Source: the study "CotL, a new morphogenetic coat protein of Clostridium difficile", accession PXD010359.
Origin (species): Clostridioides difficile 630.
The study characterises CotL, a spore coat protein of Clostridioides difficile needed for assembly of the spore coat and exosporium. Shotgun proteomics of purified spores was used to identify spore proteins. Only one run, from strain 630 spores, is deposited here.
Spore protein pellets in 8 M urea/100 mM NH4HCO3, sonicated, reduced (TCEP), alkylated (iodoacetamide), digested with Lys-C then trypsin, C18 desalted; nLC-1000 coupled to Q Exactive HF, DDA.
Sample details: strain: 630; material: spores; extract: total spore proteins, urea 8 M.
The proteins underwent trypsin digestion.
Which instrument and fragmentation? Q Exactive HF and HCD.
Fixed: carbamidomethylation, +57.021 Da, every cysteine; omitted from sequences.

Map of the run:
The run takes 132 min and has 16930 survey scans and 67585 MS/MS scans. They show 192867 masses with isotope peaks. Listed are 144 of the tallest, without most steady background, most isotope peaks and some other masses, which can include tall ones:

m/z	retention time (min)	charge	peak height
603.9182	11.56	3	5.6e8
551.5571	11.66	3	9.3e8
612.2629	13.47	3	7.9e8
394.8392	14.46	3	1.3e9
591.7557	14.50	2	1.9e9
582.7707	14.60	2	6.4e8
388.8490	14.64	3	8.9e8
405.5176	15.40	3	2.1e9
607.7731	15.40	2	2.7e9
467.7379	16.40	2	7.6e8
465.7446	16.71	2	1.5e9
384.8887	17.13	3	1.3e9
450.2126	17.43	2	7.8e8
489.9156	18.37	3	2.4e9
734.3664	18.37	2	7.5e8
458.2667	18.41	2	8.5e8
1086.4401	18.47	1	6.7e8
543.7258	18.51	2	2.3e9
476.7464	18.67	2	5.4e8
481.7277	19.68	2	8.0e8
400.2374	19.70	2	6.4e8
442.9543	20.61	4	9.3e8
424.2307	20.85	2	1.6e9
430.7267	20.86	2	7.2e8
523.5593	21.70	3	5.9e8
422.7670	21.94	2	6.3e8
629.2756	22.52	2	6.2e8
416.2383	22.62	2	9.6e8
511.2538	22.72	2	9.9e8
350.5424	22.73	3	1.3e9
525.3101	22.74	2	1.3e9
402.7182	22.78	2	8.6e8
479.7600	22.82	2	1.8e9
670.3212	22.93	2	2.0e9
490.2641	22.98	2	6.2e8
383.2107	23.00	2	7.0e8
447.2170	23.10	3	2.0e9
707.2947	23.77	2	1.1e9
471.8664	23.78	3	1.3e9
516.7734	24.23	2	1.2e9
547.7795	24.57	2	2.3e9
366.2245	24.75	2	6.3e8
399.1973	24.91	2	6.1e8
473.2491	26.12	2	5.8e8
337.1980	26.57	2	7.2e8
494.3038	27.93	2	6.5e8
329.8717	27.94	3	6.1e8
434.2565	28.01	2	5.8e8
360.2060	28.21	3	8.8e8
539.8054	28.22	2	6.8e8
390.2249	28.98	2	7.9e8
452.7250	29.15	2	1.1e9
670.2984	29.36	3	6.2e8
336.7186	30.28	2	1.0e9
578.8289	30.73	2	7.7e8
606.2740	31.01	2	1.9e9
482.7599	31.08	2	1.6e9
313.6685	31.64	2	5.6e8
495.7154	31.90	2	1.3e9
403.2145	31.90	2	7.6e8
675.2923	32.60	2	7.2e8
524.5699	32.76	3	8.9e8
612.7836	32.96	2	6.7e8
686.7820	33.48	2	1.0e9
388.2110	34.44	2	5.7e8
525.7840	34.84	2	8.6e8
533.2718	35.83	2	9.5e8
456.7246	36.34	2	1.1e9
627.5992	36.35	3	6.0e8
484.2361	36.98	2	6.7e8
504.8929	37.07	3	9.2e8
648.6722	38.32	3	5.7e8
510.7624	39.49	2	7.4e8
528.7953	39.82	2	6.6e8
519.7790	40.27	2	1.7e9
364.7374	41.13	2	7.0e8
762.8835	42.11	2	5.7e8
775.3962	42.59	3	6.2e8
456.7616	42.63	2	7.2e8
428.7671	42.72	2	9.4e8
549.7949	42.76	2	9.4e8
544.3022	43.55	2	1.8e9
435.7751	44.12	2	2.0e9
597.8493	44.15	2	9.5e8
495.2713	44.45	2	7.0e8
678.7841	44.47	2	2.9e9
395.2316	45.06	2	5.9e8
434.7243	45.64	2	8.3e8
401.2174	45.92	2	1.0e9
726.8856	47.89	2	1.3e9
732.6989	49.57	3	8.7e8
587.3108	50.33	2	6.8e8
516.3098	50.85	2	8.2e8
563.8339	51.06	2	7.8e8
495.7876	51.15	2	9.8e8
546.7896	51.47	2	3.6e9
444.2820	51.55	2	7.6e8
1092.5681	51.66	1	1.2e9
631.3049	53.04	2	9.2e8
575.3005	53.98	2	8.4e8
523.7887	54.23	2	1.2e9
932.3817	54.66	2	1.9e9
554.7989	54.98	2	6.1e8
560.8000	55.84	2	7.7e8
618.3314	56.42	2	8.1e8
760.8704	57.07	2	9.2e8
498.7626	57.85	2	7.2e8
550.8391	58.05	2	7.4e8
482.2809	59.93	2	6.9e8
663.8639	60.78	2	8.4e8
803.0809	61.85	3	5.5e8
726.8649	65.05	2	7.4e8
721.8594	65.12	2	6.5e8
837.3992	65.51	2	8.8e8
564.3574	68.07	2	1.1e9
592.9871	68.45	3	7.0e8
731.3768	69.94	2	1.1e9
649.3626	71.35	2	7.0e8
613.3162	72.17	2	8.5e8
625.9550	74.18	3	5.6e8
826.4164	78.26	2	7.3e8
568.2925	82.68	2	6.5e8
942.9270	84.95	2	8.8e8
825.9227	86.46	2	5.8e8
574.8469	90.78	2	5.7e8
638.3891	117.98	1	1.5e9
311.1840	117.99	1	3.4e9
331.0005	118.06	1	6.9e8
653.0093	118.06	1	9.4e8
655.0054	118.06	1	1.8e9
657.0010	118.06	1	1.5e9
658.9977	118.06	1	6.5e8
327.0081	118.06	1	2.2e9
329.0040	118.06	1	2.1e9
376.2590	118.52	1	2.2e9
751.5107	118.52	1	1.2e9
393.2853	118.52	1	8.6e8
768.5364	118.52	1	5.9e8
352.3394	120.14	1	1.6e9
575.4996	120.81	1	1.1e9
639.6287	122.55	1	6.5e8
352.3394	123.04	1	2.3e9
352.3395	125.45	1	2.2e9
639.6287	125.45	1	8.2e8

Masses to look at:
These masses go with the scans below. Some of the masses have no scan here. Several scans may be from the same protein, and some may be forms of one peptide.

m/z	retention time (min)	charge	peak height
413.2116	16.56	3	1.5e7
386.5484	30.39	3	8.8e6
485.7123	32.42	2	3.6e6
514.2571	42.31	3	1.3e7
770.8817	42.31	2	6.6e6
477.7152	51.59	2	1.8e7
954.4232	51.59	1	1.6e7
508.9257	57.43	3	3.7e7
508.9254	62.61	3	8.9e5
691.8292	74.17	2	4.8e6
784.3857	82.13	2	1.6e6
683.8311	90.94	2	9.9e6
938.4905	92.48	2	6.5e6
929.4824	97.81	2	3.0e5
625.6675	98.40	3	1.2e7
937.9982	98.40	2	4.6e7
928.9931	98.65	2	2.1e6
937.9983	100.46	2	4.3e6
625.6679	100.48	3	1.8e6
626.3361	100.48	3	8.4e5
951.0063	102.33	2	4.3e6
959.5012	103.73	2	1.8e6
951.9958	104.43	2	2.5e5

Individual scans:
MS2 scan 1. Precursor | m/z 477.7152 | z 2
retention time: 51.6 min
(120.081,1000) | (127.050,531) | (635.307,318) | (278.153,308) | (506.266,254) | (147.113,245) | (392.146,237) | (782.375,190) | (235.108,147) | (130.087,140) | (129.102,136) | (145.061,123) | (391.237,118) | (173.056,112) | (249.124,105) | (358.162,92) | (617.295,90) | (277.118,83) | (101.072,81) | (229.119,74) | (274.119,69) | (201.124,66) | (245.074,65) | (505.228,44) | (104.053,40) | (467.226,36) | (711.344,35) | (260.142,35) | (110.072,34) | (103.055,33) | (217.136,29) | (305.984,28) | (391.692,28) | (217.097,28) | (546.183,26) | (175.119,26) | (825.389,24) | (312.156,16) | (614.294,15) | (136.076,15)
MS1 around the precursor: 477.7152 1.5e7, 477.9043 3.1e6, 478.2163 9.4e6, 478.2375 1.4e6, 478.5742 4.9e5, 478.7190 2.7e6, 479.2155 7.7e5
What each peak is: 104.053 (immonium M); 120.081 (immonium F); 129.102 (y1-H2O); 130.087 (y1-NH3); 145.061 (a2); 147.113 (y1); 173.056 (b2); 249.124 (internal-FE-CO); 260.142 (y2-H2O); 277.118 (internal-FE); 278.153 (y2); 358.162 (internal-EDI); 391.237 (y3); 391.692 (y6 2+); 392.146 (internal-DFE); 505.228 (internal-FEDI); 506.266 (y4); 546.183 (b5-H2O); 617.295 (y5-H2O); 635.307 (y5); 782.375 (y6)
Best hit: GDFEDIMK (confident)
Source protein: Oxidoreductase (CD630_16230, Q186H7)
Further peaks fit a co-eluting peptide: LDQHLNPFYER, charge 3, m/z 477.90; its peaks: 175.119 (y1); 229.119 (b2); 467.226 (y3); 614.294 (y4); 711.344 (y5); 825.389 (y6)

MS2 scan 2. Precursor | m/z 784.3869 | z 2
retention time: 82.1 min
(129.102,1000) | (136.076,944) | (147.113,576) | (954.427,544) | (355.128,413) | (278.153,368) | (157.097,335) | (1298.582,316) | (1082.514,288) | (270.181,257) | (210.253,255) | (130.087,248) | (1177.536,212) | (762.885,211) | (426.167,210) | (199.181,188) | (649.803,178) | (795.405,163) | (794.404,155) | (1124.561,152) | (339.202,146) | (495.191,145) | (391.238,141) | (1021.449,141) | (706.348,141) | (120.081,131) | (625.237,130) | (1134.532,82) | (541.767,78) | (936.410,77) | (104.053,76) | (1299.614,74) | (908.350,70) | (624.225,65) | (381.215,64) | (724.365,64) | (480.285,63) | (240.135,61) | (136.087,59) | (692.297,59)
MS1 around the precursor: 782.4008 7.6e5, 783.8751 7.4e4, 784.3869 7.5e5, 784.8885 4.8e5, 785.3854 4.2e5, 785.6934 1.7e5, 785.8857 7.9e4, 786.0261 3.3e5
Relative to scan 1, this peptide measures about 613.34 Da heavier. Recurring here: scan 1's y1, y2 and y3.
What each peak is: 104.053 (immonium M); 120.081 (immonium F); 129.102 (a1); 130.087 (y1-NH3); 147.113 (y1); 157.097 (b1); 270.181 (b2); 278.153 (y2); 339.202 (b3-H2O); 391.238 (y3); 541.767 (y9 2+); 649.803 (y11 2+); 706.348 (y12 2+); 936.410 (y8-H2O); 954.427 (y8); 1082.514 (y9); 1177.536 (b10); 1298.582 (y11)
Best hit: (+43.01)-LISEKGDFEDIMK (fairly confident)
Source protein: Oxidoreductase (CD630_16230, Q186H7)

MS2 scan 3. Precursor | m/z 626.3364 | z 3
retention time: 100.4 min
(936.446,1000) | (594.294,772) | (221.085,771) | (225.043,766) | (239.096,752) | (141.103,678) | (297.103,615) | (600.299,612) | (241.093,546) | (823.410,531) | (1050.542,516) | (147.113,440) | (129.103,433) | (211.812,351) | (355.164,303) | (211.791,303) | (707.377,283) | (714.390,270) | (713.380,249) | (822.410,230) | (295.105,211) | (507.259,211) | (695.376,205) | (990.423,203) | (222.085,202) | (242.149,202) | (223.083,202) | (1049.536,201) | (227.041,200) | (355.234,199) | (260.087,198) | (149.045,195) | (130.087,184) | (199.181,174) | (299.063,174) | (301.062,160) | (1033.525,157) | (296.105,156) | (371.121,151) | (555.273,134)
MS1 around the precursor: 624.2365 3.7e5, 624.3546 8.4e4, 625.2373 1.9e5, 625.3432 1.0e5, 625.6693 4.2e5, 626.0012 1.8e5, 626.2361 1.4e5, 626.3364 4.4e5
What each peak is: 129.103 (y1-H2O); 130.087 (y1-NH3); 147.113 (y1); 242.149 (internal-GAI); 260.087 (b3); 355.164 (b4-H2O); 355.234 (internal-GAIL); 507.259 (y4); 594.294 (y5); 600.299 (b7); 695.376 (b8-H2O); 707.377 (y6); 713.380 (b8); 714.390 (b8 isotope); 822.410 (y7); 823.410 (y7 isotope); 936.446 (y8); 1049.536 (y9); 1050.542 (y9 isotope)
Best hit: DGSLVGAILINDLSCTVK as its M+2 isotope (confident)
Source protein: Oxidoreductase (CD630_16230, Q186H7)

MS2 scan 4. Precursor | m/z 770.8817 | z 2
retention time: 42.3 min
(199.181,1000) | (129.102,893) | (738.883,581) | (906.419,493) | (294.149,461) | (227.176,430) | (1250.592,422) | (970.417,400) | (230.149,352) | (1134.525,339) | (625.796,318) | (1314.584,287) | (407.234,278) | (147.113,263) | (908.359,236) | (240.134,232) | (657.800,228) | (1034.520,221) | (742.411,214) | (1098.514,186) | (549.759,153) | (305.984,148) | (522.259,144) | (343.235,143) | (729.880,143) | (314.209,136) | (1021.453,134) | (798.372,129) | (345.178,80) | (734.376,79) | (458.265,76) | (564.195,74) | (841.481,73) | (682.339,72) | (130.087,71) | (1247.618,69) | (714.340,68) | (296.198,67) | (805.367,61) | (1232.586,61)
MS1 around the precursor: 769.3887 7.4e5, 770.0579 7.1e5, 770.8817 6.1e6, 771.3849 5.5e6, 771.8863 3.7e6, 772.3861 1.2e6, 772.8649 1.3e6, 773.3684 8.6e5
What each peak is: 129.102 (y1-H2O); 130.087 (y1-NH3); 147.113 (y1); 199.181 (a2); 227.176 (b2); 230.149 (y2-CH4SO); 294.149 (y2); 296.198 (b3-H2O); 314.209 (b3); 343.235 (y3-CH4SO); 345.178 (internal-SEK); 407.234 (y3); 458.265 (y4-CH4SO); 522.259 (y4); 549.759 (y9 2+); 625.796 (y11-CH4SO 2+); 657.800 (y11 2+); 682.339 (y12-CH4SO 2+); 714.340 (y12 2+); 734.376 (y6-CH4SO); 738.883 (precursor-CH4SO 2+); 798.372 (y6); 906.419 (y8-CH4SO); 970.417 (y8); 1034.520 (y9-CH4SO); 1098.514 (y9); 1134.525 (b10); 1247.618 (b11); 1250.592 (y11-CH4SO); 1314.584 (y11)
Best hit: LISEKGDFEDIM(+15.99)K (confident)
Source protein: Oxidoreductase (CD630_16230, Q186H7)

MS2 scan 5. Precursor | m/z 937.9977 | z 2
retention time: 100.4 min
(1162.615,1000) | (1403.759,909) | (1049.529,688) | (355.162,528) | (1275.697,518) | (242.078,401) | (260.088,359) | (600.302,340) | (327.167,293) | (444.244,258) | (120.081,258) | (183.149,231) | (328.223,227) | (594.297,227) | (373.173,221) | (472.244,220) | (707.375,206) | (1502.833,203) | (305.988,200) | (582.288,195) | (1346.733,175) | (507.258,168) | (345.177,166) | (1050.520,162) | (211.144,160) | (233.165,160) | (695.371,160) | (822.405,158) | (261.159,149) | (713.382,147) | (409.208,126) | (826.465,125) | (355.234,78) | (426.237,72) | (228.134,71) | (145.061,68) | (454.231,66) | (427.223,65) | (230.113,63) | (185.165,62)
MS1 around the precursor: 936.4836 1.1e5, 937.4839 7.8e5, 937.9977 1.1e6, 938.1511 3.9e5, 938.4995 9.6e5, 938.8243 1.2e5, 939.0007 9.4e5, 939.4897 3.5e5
What each peak is: 145.061 (a2); 228.134 (internal-IN); 242.078 (b3-H2O); 260.088 (b3); 345.177 (a4); 355.162 (b4-H2O); 355.234 (internal-GAIL); 373.173 (b4); 444.244 (a5); 454.231 (b5-H2O); 472.244 (b5); 507.258 (y4); 582.288 (b7-H2O); 594.297 (y5); 600.302 (b7); 695.371 (b8-H2O); 707.375 (y6); 713.382 (b8); 822.405 (y7); 826.465 (b9); 1049.529 (y9); 1162.615 (y10); 1275.697 (y11); 1346.733 (y12); 1403.759 (y13); 1502.833 (y14)
Best hit: DGSLVGAILINDLSCTVK (confident)
Source protein: Oxidoreductase (CD630_16230, Q186H7)

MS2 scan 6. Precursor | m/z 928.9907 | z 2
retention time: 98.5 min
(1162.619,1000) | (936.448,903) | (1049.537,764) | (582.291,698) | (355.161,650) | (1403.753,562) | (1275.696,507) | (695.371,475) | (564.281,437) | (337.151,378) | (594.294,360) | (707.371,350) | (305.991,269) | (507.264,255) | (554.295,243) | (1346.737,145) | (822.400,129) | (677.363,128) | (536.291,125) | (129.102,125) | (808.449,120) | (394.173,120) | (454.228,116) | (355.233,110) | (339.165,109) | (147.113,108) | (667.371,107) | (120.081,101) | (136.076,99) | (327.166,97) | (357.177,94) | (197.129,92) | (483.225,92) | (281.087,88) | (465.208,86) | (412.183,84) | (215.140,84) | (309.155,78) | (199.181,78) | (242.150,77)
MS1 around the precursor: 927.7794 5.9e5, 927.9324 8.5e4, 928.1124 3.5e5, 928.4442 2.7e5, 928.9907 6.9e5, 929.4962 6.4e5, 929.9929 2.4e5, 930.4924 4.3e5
Compared with scan 5, this peptide measures about 18.01 Da lighter. Shared peaks include that scan's y5, y6, y7, y9, y10, y11, y12 and y13. Moved by the same mass: scan 5's b4 to 355.161, b5 to 454.228, b7 to 582.291, b8 to 695.371, b9 to 808.449.
What each peak is: 129.102 (y1-H2O); 147.113 (y1); 242.150 (internal-GAI); 327.166 (a4); 337.151 (b4-H2O); 355.161 (b4); 355.233 (internal-GAIL); 454.228 (b5); 507.264 (y4); 554.295 (a7); 564.281 (b7-H2O); 582.291 (b7); 594.294 (y5); 677.363 (b8-H2O); 695.371 (b8); 707.371 (y6); 808.449 (b9); 822.400 (y7); 936.448 (y8); 1049.537 (y9); 1162.619 (y10); 1275.696 (y11); 1346.737 (y12); 1403.753 (y13)
Best hit: D(-18.01)GSLVGAILINDLSCTVK (leaning); DGS(-18.01)LVGAILINDLSCTVK (doubtful)
Localization is not certain.
Source protein: Oxidoreductase (CD630_16230, Q186H7)

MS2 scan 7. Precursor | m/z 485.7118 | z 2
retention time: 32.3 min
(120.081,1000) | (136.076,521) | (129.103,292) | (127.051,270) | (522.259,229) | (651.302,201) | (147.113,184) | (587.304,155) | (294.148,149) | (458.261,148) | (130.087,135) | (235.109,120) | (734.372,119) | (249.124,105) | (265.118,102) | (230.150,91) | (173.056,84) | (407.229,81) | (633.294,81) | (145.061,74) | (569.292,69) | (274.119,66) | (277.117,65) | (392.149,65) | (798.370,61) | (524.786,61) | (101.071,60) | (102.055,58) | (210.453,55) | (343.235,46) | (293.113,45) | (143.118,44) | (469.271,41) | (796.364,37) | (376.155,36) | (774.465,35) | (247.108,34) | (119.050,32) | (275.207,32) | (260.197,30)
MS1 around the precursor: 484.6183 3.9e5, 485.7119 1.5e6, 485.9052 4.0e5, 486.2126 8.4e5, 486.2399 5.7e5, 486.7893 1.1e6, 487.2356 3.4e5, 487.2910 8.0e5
Compared with scan 1, this peptide measures about 15.99 Da heavier. The peaks in common include that scan's b2 and y1. Moved by the same mass: scan 1's y2 to 294.148, y3 to 407.229, y4 to 522.259, y5 to 651.302, y6 to 798.370.
What each peak is: 102.055 (immonium E); 120.081 (immonium F); 129.103 (y1-H2O); 130.087 (y1-NH3); 145.061 (a2); 147.113 (y1); 173.056 (b2); 230.150 (y2-CH4SO); 249.124 (internal-FE-CO); 277.117 (internal-FE); 294.148 (y2); 343.235 (y3-CH4SO); 376.155 (internal-DIM(+15.99)); 407.229 (y3); 458.261 (y4-CH4SO); 522.259 (y4); 587.304 (y5-CH4SO); 633.294 (y5-H2O); 651.302 (y5); 734.372 (y6-CH4SO); 798.370 (y6)
Best hit: GDFEDIM(+15.99)K (confident)
Source protein: Oxidoreductase (CD630_16230, Q186H7)

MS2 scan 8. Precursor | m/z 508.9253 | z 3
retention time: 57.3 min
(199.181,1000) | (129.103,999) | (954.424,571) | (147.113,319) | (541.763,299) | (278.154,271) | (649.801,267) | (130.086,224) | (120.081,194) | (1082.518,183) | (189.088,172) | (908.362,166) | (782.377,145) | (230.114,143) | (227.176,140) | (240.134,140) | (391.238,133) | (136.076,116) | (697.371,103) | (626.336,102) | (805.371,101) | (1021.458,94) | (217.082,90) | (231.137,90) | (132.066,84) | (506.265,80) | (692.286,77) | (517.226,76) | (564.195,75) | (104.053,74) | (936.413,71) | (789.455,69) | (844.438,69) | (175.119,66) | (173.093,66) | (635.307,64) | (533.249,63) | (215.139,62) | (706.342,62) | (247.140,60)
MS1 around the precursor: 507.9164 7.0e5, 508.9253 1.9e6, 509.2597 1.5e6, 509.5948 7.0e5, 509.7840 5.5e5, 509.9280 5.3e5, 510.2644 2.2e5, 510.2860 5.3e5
Against scan 4, the neutral mass is about 15.99 Da lighter. Recurring here: scan 4's b2 and y1. Moved by the same mass: that scan's y2 to 278.154, y3 to 391.238, y4 to 506.265, y6 to 782.377, y8 to 954.424.
What each peak is: 104.053 (immonium M); 120.081 (immonium F); 129.103 (y1-H2O); 130.086 (y1-NH3); 147.113 (y1); 189.088 (internal-SE-CO); 199.181 (a2); 217.082 (internal-SE); 227.176 (b2); 278.154 (y2); 391.238 (y3); 506.265 (y4); 533.249 (y9-NH3 2+); 541.763 (y9 2+); 635.307 (y5); 649.801 (y11 2+); 706.342 (y12 2+); 782.377 (y6); 936.413 (y8-H2O); 954.424 (y8); 1082.518 (y9)
Best hit: LISEKGDFEDIMK (confident)
Source protein: Oxidoreductase (CD630_16230, Q186H7)

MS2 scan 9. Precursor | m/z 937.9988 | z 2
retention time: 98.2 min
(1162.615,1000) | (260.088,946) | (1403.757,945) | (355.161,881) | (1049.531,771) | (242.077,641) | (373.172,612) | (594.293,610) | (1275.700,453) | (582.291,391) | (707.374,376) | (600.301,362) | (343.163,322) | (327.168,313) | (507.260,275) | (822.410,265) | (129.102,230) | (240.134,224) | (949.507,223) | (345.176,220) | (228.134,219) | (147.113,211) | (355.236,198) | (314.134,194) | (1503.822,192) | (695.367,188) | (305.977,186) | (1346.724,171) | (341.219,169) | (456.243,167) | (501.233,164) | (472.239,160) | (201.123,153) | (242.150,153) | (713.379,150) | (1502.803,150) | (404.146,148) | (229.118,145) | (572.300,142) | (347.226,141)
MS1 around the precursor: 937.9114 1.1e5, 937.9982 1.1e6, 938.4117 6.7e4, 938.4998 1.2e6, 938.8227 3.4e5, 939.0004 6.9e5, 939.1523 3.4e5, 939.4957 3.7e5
Same precursor as scan 5, but 2 min earlier. Recurring here: that scan's y5, y6, y7, y9, y10, y11, y12 and y13.
What each peak is: 129.102 (y1-H2O); 147.113 (y1); 201.123 (internal-SL); 228.134 (internal-IN); 229.118 (internal-DL); 242.077 (b3-H2O); 242.150 (internal-GAI); 260.088 (b3); 341.219 (internal-LIN); 343.163 (internal-IND); 345.176 (a4); 347.226 (y3); 355.161 (b4-H2O); 355.236 (internal-GAIL); 373.172 (b4); 456.243 (internal-LIND); 472.239 (b5); 507.260 (y4); 572.300 (a7); 582.291 (b7-H2O); 594.293 (y5); 600.301 (b7); 695.367 (b8-H2O); 707.374 (y6); 713.379 (b8); 822.410 (y7); 1049.531 (y9); 1162.615 (y10); 1275.700 (y11); 1346.724 (y12); 1403.757 (y13)
Best hit: DGSLVGAILINDLSCTVK (confident)
Source protein: Oxidoreductase (CD630_16230, Q186H7)

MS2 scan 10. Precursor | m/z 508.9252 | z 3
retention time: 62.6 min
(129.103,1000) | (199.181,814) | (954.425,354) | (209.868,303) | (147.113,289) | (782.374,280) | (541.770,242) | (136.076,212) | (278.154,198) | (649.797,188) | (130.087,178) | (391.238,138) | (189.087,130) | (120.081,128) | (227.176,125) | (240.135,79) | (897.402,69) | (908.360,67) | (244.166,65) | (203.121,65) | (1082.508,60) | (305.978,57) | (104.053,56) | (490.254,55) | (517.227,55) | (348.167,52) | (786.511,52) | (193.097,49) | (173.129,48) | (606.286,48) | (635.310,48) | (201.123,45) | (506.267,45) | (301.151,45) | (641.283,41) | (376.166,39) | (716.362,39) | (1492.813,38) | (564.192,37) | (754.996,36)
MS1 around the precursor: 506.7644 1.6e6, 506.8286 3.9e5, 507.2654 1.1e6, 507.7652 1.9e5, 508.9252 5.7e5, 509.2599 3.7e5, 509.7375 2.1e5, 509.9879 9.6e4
Same precursor as scan 8, but 5 min later. Shared peaks include scan 8's y3, y4, y5, y6, y8, y9, y9 2+ and y11 2+.
What each peak is: 104.053 (immonium M); 120.081 (immonium F); 129.103 (y1-H2O); 130.087 (y1-NH3); 147.113 (y1); 173.129 (internal-IS-CO); 199.181 (a2); 201.123 (internal-IS); 227.176 (b2); 278.154 (y2); 301.151 (internal-KGD); 391.238 (y3); 506.267 (y4); 541.770 (y9 2+); 606.286 (y10 2+); 635.310 (y5); 641.283 (y11-NH3 2+); 649.797 (y11 2+); 782.374 (y6); 897.402 (y7); 954.425 (y8); 1082.508 (y9)
Best hit: LISEKGDFEDIMK (confident)
Source protein: Oxidoreductase (CD630_16230, Q186H7)

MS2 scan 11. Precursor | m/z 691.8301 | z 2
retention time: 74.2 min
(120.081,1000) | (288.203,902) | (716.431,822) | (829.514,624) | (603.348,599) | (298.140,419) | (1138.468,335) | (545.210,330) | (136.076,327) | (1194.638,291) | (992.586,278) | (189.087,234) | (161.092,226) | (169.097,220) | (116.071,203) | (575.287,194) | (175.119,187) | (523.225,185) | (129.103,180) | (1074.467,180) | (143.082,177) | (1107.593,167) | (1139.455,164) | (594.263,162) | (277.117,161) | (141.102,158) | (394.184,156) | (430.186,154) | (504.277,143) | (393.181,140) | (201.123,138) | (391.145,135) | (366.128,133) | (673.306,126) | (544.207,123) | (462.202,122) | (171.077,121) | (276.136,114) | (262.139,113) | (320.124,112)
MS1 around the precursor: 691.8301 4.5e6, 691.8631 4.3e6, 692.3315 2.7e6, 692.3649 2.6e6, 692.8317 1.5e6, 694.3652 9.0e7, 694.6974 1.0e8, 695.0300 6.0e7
What each peak is: 120.081 (immonium F); 320.124 (b3); 1074.467 (b10-CH4SO); 1138.468 (b10)
Best hit: GDFEDIM(+15.99)KADIL (tentative)
Source protein: Oxidoreductase (CD630_16230, Q186H7), if the peptide is right
Further peaks fit a co-eluting peptide: STSDYLIVTDLR, charge 2, m/z 691.86; its peaks: 175.119 (y1); 189.087 (b2); 288.203 (y2); 391.145 (b4); 504.277 (y4); 603.348 (y5); 716.431 (y6); 829.514 (y7); 1194.638 (y10)

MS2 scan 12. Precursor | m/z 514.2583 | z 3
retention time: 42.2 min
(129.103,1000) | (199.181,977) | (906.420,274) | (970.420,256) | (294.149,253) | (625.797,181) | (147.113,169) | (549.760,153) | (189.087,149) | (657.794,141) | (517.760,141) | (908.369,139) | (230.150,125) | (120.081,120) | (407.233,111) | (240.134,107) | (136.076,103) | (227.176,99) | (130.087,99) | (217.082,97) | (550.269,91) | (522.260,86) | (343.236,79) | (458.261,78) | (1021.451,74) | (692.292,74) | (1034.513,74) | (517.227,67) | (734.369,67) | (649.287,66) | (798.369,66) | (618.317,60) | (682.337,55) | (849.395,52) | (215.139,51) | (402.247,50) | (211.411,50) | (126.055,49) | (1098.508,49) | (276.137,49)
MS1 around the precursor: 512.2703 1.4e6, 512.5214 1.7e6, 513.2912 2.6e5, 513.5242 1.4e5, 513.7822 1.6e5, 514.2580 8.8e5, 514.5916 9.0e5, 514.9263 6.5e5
Same neutral mass as scan 4, in a different charge state and at about the same time. The peaks in common include that scan's y2, y3, y4, y6, y8, y9, y9 2+ and y11 2+.
What each peak is: 120.081 (immonium F); 129.103 (y1-H2O); 130.087 (y1-NH3); 147.113 (y1); 189.087 (internal-SE-CO); 199.181 (a2); 217.082 (internal-SE); 227.176 (b2); 230.150 (y2-CH4SO); 276.137 (y2-H2O); 294.149 (y2); 343.236 (y3-CH4SO); 407.233 (y3); 458.261 (y4-CH4SO); 517.760 (y9-CH4SO 2+); 522.260 (y4); 549.760 (y9 2+); 625.797 (y11-CH4SO 2+); 649.287 (y11-NH3 2+); 657.794 (y11 2+); 734.369 (y6-CH4SO); 798.369 (y6); 849.395 (y7-CH4SO); 906.420 (y8-CH4SO); 970.420 (y8); 1034.513 (y9-CH4SO); 1098.508 (y9)
Best hit: LISEKGDFEDIM(+15.99)K (confident)
Source protein: Oxidoreductase (CD630_16230, Q186H7)

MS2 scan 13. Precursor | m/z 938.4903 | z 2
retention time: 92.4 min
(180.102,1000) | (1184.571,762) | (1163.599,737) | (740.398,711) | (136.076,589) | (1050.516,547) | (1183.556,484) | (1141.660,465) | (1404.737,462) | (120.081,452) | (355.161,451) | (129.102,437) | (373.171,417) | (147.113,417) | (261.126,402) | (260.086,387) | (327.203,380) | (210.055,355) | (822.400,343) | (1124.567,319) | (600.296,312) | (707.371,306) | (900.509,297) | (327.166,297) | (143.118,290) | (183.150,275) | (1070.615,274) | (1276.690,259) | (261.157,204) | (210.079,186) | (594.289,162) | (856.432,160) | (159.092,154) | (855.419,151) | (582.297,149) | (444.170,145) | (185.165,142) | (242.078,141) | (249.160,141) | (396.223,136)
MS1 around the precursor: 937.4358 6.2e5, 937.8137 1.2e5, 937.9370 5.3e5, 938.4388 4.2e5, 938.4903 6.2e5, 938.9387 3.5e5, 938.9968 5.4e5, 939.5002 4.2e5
Relative to scan 9, the neutral mass is about 0.98 Da heavier. Recurring here: that scan's b3, b4, b7, y1, y5, y6 and y7. Shifted by that mass: scan 9's y9 to 1050.516, y10 to 1163.599, y11 to 1276.690, y13 to 1404.737.
What each peak is: 129.102 (y1-H2O); 147.113 (y1); 242.078 (b3-H2O); 260.086 (b3); 355.161 (b4-H2O); 373.171 (b4); 582.297 (y10 2+); 594.289 (y5); 600.296 (b7); 707.371 (y6); 822.400 (y7); 1050.516 (y9); 1163.599 (y10); 1276.690 (y11); 1404.737 (y13)
Best hit: DGSLVGAILIN(+0.98)DLSCTVK (confident)
Source protein: Oxidoreductase (CD630_16230, Q186H7)

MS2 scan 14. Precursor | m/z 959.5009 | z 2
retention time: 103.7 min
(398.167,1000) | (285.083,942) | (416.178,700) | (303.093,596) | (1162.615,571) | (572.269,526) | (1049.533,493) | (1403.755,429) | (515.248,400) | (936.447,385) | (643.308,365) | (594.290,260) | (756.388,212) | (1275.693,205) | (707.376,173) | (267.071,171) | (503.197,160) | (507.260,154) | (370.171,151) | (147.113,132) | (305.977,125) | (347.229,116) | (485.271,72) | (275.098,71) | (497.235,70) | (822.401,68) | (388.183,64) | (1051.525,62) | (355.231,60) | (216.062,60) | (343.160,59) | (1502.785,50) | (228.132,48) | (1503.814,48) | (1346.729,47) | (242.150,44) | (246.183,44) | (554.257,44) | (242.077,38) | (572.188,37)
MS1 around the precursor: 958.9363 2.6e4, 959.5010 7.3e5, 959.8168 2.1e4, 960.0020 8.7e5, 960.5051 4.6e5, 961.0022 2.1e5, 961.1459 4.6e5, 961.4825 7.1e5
Against scan 9, the neutral mass is about 43.00 Da heavier. The peaks in common include scan 9's y5, y6, y7, y9, y10, y11, y12 and y13. Shifted by that mass: that scan's b3 to 303.093, b4 to 416.178, b5 to 515.248, b7 to 643.308, b8 to 756.388.
What each peak is: 147.113 (y1); 216.062 (b2); 228.132 (internal-IN); 242.150 (internal-GAI); 246.183 (y2); 275.098 (a3); 285.083 (b3-H2O); 303.093 (b3); 343.160 (internal-IND); 347.229 (y3); 388.183 (a4); 398.167 (b4-H2O); 416.178 (b4); 497.235 (b5-H2O); 507.260 (y4); 515.248 (b5); 554.257 (b6-H2O); 572.269 (b6); 594.290 (y5); 643.308 (b7); 707.376 (y6); 756.388 (b8); 822.401 (y7); 936.447 (y8); 1049.533 (y9); 1162.615 (y10); 1275.693 (y11); 1346.729 (y12); 1403.755 (y13)
Best hit: (+43.01)-DGSLVGAILINDLSCTVK (fairly confident)
Source protein: Oxidoreductase (CD630_16230, Q186H7)

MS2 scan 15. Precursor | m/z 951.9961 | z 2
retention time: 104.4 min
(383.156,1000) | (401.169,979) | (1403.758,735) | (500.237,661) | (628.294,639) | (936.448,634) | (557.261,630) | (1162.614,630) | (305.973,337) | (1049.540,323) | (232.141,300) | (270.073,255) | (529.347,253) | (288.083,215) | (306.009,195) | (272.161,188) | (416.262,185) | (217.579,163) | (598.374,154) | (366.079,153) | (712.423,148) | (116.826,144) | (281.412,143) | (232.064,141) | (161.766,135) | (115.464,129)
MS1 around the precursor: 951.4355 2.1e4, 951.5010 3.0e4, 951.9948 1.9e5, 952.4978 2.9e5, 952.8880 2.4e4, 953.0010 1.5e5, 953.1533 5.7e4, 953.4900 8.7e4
What each peak is: 270.073 (b3-H2O); 288.083 (b3); 383.156 (b4-H2O); 401.169 (b4); 500.237 (b5); 557.261 (b6); 628.294 (b7); 936.448 (y8); 1049.540 (y9); 1162.614 (y10); 1403.758 (y13)
Best hit: (+27.99)-DGSLVGAILINDLSCTVK (tentative)
Source protein: Oxidoreductase (CD630_16230, Q186H7), if the peptide is right

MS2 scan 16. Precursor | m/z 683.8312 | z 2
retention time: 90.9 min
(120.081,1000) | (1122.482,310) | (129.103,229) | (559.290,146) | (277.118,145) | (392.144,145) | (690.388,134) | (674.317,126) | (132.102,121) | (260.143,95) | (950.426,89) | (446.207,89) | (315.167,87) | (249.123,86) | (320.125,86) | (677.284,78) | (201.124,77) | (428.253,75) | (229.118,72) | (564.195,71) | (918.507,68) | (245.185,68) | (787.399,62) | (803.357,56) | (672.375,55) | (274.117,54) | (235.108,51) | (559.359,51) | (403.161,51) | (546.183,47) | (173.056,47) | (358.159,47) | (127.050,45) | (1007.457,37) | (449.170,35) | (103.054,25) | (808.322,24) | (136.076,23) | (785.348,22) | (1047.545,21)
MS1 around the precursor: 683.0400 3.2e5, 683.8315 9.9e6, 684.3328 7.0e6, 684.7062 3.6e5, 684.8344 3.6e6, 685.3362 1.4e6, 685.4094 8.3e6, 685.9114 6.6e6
Compared with scan 1, this peptide measures about 412.23 Da heavier. The peaks in common include scan 1's b2. Shifted by that mass: that scan's y2 to 690.388 (y6 here), y4 to 918.507 (y8 here), y5 to 1047.545 (y9 here).
What each peak is: 120.081 (immonium F); 132.102 (y1); 173.056 (b2); 201.124 (internal-DI-CO); 229.118 (internal-DI); 245.185 (y2); 249.123 (internal-FE-CO); 260.143 (internal-MK); 277.118 (internal-FE); 315.167 (internal-KAD); 320.125 (b3); 392.144 (internal-DFE); 428.253 (internal-KADI); 446.207 (internal-MKAD); 449.170 (b4); 546.183 (b5-H2O); 564.195 (b5); 672.375 (y6-H2O); 677.284 (b6); 690.388 (y6); 808.322 (b7); 918.507 (y8); 1007.457 (b9); 1047.545 (y9); 1122.482 (b10)
Best hit: GDFEDIMKADIL (confident)
Source protein: Oxidoreductase (CD630_16230, Q186H7)

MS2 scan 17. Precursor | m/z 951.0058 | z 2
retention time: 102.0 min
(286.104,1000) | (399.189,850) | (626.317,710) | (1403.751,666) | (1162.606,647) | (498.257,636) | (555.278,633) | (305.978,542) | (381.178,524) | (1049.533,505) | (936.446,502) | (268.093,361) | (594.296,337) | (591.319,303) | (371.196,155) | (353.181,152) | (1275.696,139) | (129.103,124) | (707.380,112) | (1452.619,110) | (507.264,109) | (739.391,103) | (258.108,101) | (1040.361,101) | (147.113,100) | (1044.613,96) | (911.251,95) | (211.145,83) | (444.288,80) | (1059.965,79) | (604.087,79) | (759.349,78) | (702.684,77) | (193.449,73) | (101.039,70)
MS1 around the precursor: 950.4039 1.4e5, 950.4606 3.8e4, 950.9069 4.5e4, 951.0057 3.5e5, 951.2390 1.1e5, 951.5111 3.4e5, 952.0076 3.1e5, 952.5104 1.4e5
Compared with scan 9, the neutral mass is about 26.01 Da heavier. Shared peaks include that scan's y1, y4, y5, y6, y9, y10, y11 and y13. Moved by the same mass: scan 9's b3 to 286.104, b4 to 399.189, b5 to 498.257, b7 to 626.317, b8 to 739.391.
What each peak is: 129.103 (y1-H2O); 147.113 (y1); 258.108 (a3); 268.093 (b3-H2O); 286.104 (b3); 371.196 (a4); 381.178 (b4-H2O); 399.189 (b4); 498.257 (b5); 507.264 (y4); 555.278 (b6); 594.296 (y5); 626.317 (b7); 707.380 (y6); 739.391 (b8); 936.446 (y8); 1049.533 (y9); 1162.606 (y10); 1275.696 (y11); 1403.751 (y13)
Best hit: (+26.02)-DGSLVGAILINDLSCTVK (fairly confident)
Source protein: Oxidoreductase (CD630_16230, Q186H7)

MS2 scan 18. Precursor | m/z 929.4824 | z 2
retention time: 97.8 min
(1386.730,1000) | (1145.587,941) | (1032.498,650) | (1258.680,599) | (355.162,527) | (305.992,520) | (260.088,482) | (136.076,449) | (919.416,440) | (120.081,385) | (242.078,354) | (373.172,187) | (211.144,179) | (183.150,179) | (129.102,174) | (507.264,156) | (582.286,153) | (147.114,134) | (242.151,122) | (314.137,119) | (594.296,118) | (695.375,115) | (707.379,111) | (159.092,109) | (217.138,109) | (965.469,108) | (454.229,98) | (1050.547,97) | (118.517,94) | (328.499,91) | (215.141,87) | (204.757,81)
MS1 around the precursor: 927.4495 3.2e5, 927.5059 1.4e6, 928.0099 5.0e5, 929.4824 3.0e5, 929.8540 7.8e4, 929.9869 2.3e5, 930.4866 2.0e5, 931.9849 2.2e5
Compared with scan 5, the neutral mass is about 17.03 Da lighter. Recurring here: that scan's b3, b4, y4, y5 and y6. Shifted by that mass: scan 5's y9 to 1032.498, y10 to 1145.587, y11 to 1258.680, y13 to 1386.730.
What each peak is: 129.102 (y1-H2O); 147.114 (y1); 242.078 (b3-H2O); 242.151 (internal-GAI); 260.088 (b3); 355.162 (b4-H2O); 373.172 (b4); 454.229 (b5-H2O); 507.264 (y4); 582.286 (b7-H2O); 594.296 (y5); 695.375 (b8-H2O); 707.379 (y6); 919.416 (y8); 1032.498 (y9); 1145.587 (y10); 1258.680 (y11); 1386.730 (y13)
Best hit: DGSLVGAILIN(-17.03)DLSCTVK (leaning)
Source protein: Oxidoreductase (CD630_16230, Q186H7), if the peptide is right

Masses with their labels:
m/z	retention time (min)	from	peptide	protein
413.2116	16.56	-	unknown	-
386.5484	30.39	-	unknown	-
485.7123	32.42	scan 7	GDFEDIM(+15.99)K	Oxidoreductase (Q186H7)
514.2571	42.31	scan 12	LISEKGDFEDIM(+15.99)K	Oxidoreductase (Q186H7)
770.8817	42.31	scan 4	LISEKGDFEDIM(+15.99)K	Oxidoreductase (Q186H7)
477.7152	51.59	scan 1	GDFEDIMK	Oxidoreductase (Q186H7)
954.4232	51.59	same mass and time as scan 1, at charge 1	GDFEDIMK	Oxidoreductase (Q186H7)
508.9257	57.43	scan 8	LISEKGDFEDIMK	Oxidoreductase (Q186H7)
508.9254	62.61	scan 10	LISEKGDFEDIMK	Oxidoreductase (Q186H7)
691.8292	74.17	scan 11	GDFEDIM(+15.99)KADIL (uncertain)	Oxidoreductase (Q186H7), if the peptide is right
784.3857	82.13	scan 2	(+43.01)-LISEKGDFEDIMK	Oxidoreductase (Q186H7)
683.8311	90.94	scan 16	GDFEDIMKADIL	Oxidoreductase (Q186H7)
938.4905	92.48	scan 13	DGSLVGAILIN(+0.98)DLSCTVK	Oxidoreductase (Q186H7)
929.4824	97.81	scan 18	DGSLVGAILIN(-17.03)DLSCTVK (uncertain)	Oxidoreductase (Q186H7), if the peptide is right
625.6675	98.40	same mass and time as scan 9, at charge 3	DGSLVGAILINDLSCTVK	Oxidoreductase (Q186H7)
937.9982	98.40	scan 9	DGSLVGAILINDLSCTVK	Oxidoreductase (Q186H7)
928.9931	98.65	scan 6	D(-18.01)GSLVGAILINDLSCTVK (site uncertain)	Oxidoreductase (Q186H7)
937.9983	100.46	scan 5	DGSLVGAILINDLSCTVK	Oxidoreductase (Q186H7)
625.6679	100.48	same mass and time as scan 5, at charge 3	DGSLVGAILINDLSCTVK	Oxidoreductase (Q186H7)
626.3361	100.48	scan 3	DGSLVGAILINDLSCTVK as its M+2 isotope	Oxidoreductase (Q186H7)
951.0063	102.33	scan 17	(+26.02)-DGSLVGAILINDLSCTVK	Oxidoreductase (Q186H7)
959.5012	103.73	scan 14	(+43.01)-DGSLVGAILINDLSCTVK	Oxidoreductase (Q186H7)
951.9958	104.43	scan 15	(+27.99)-DGSLVGAILINDLSCTVK (only a guess)	Oxidoreductase (Q186H7), if the peptide is right

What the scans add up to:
- Scans 1, 2, 3, 4, 5, 6, 7, 8, 9, 10, 12, 13, 14, 16 and 17: 4 peptides of Oxidoreductase (CD630_16230, Q186H7). These scans cover residues 806-823 and 827-843 of its 843 residues. Scans 11, 15 and 18 may belong here too.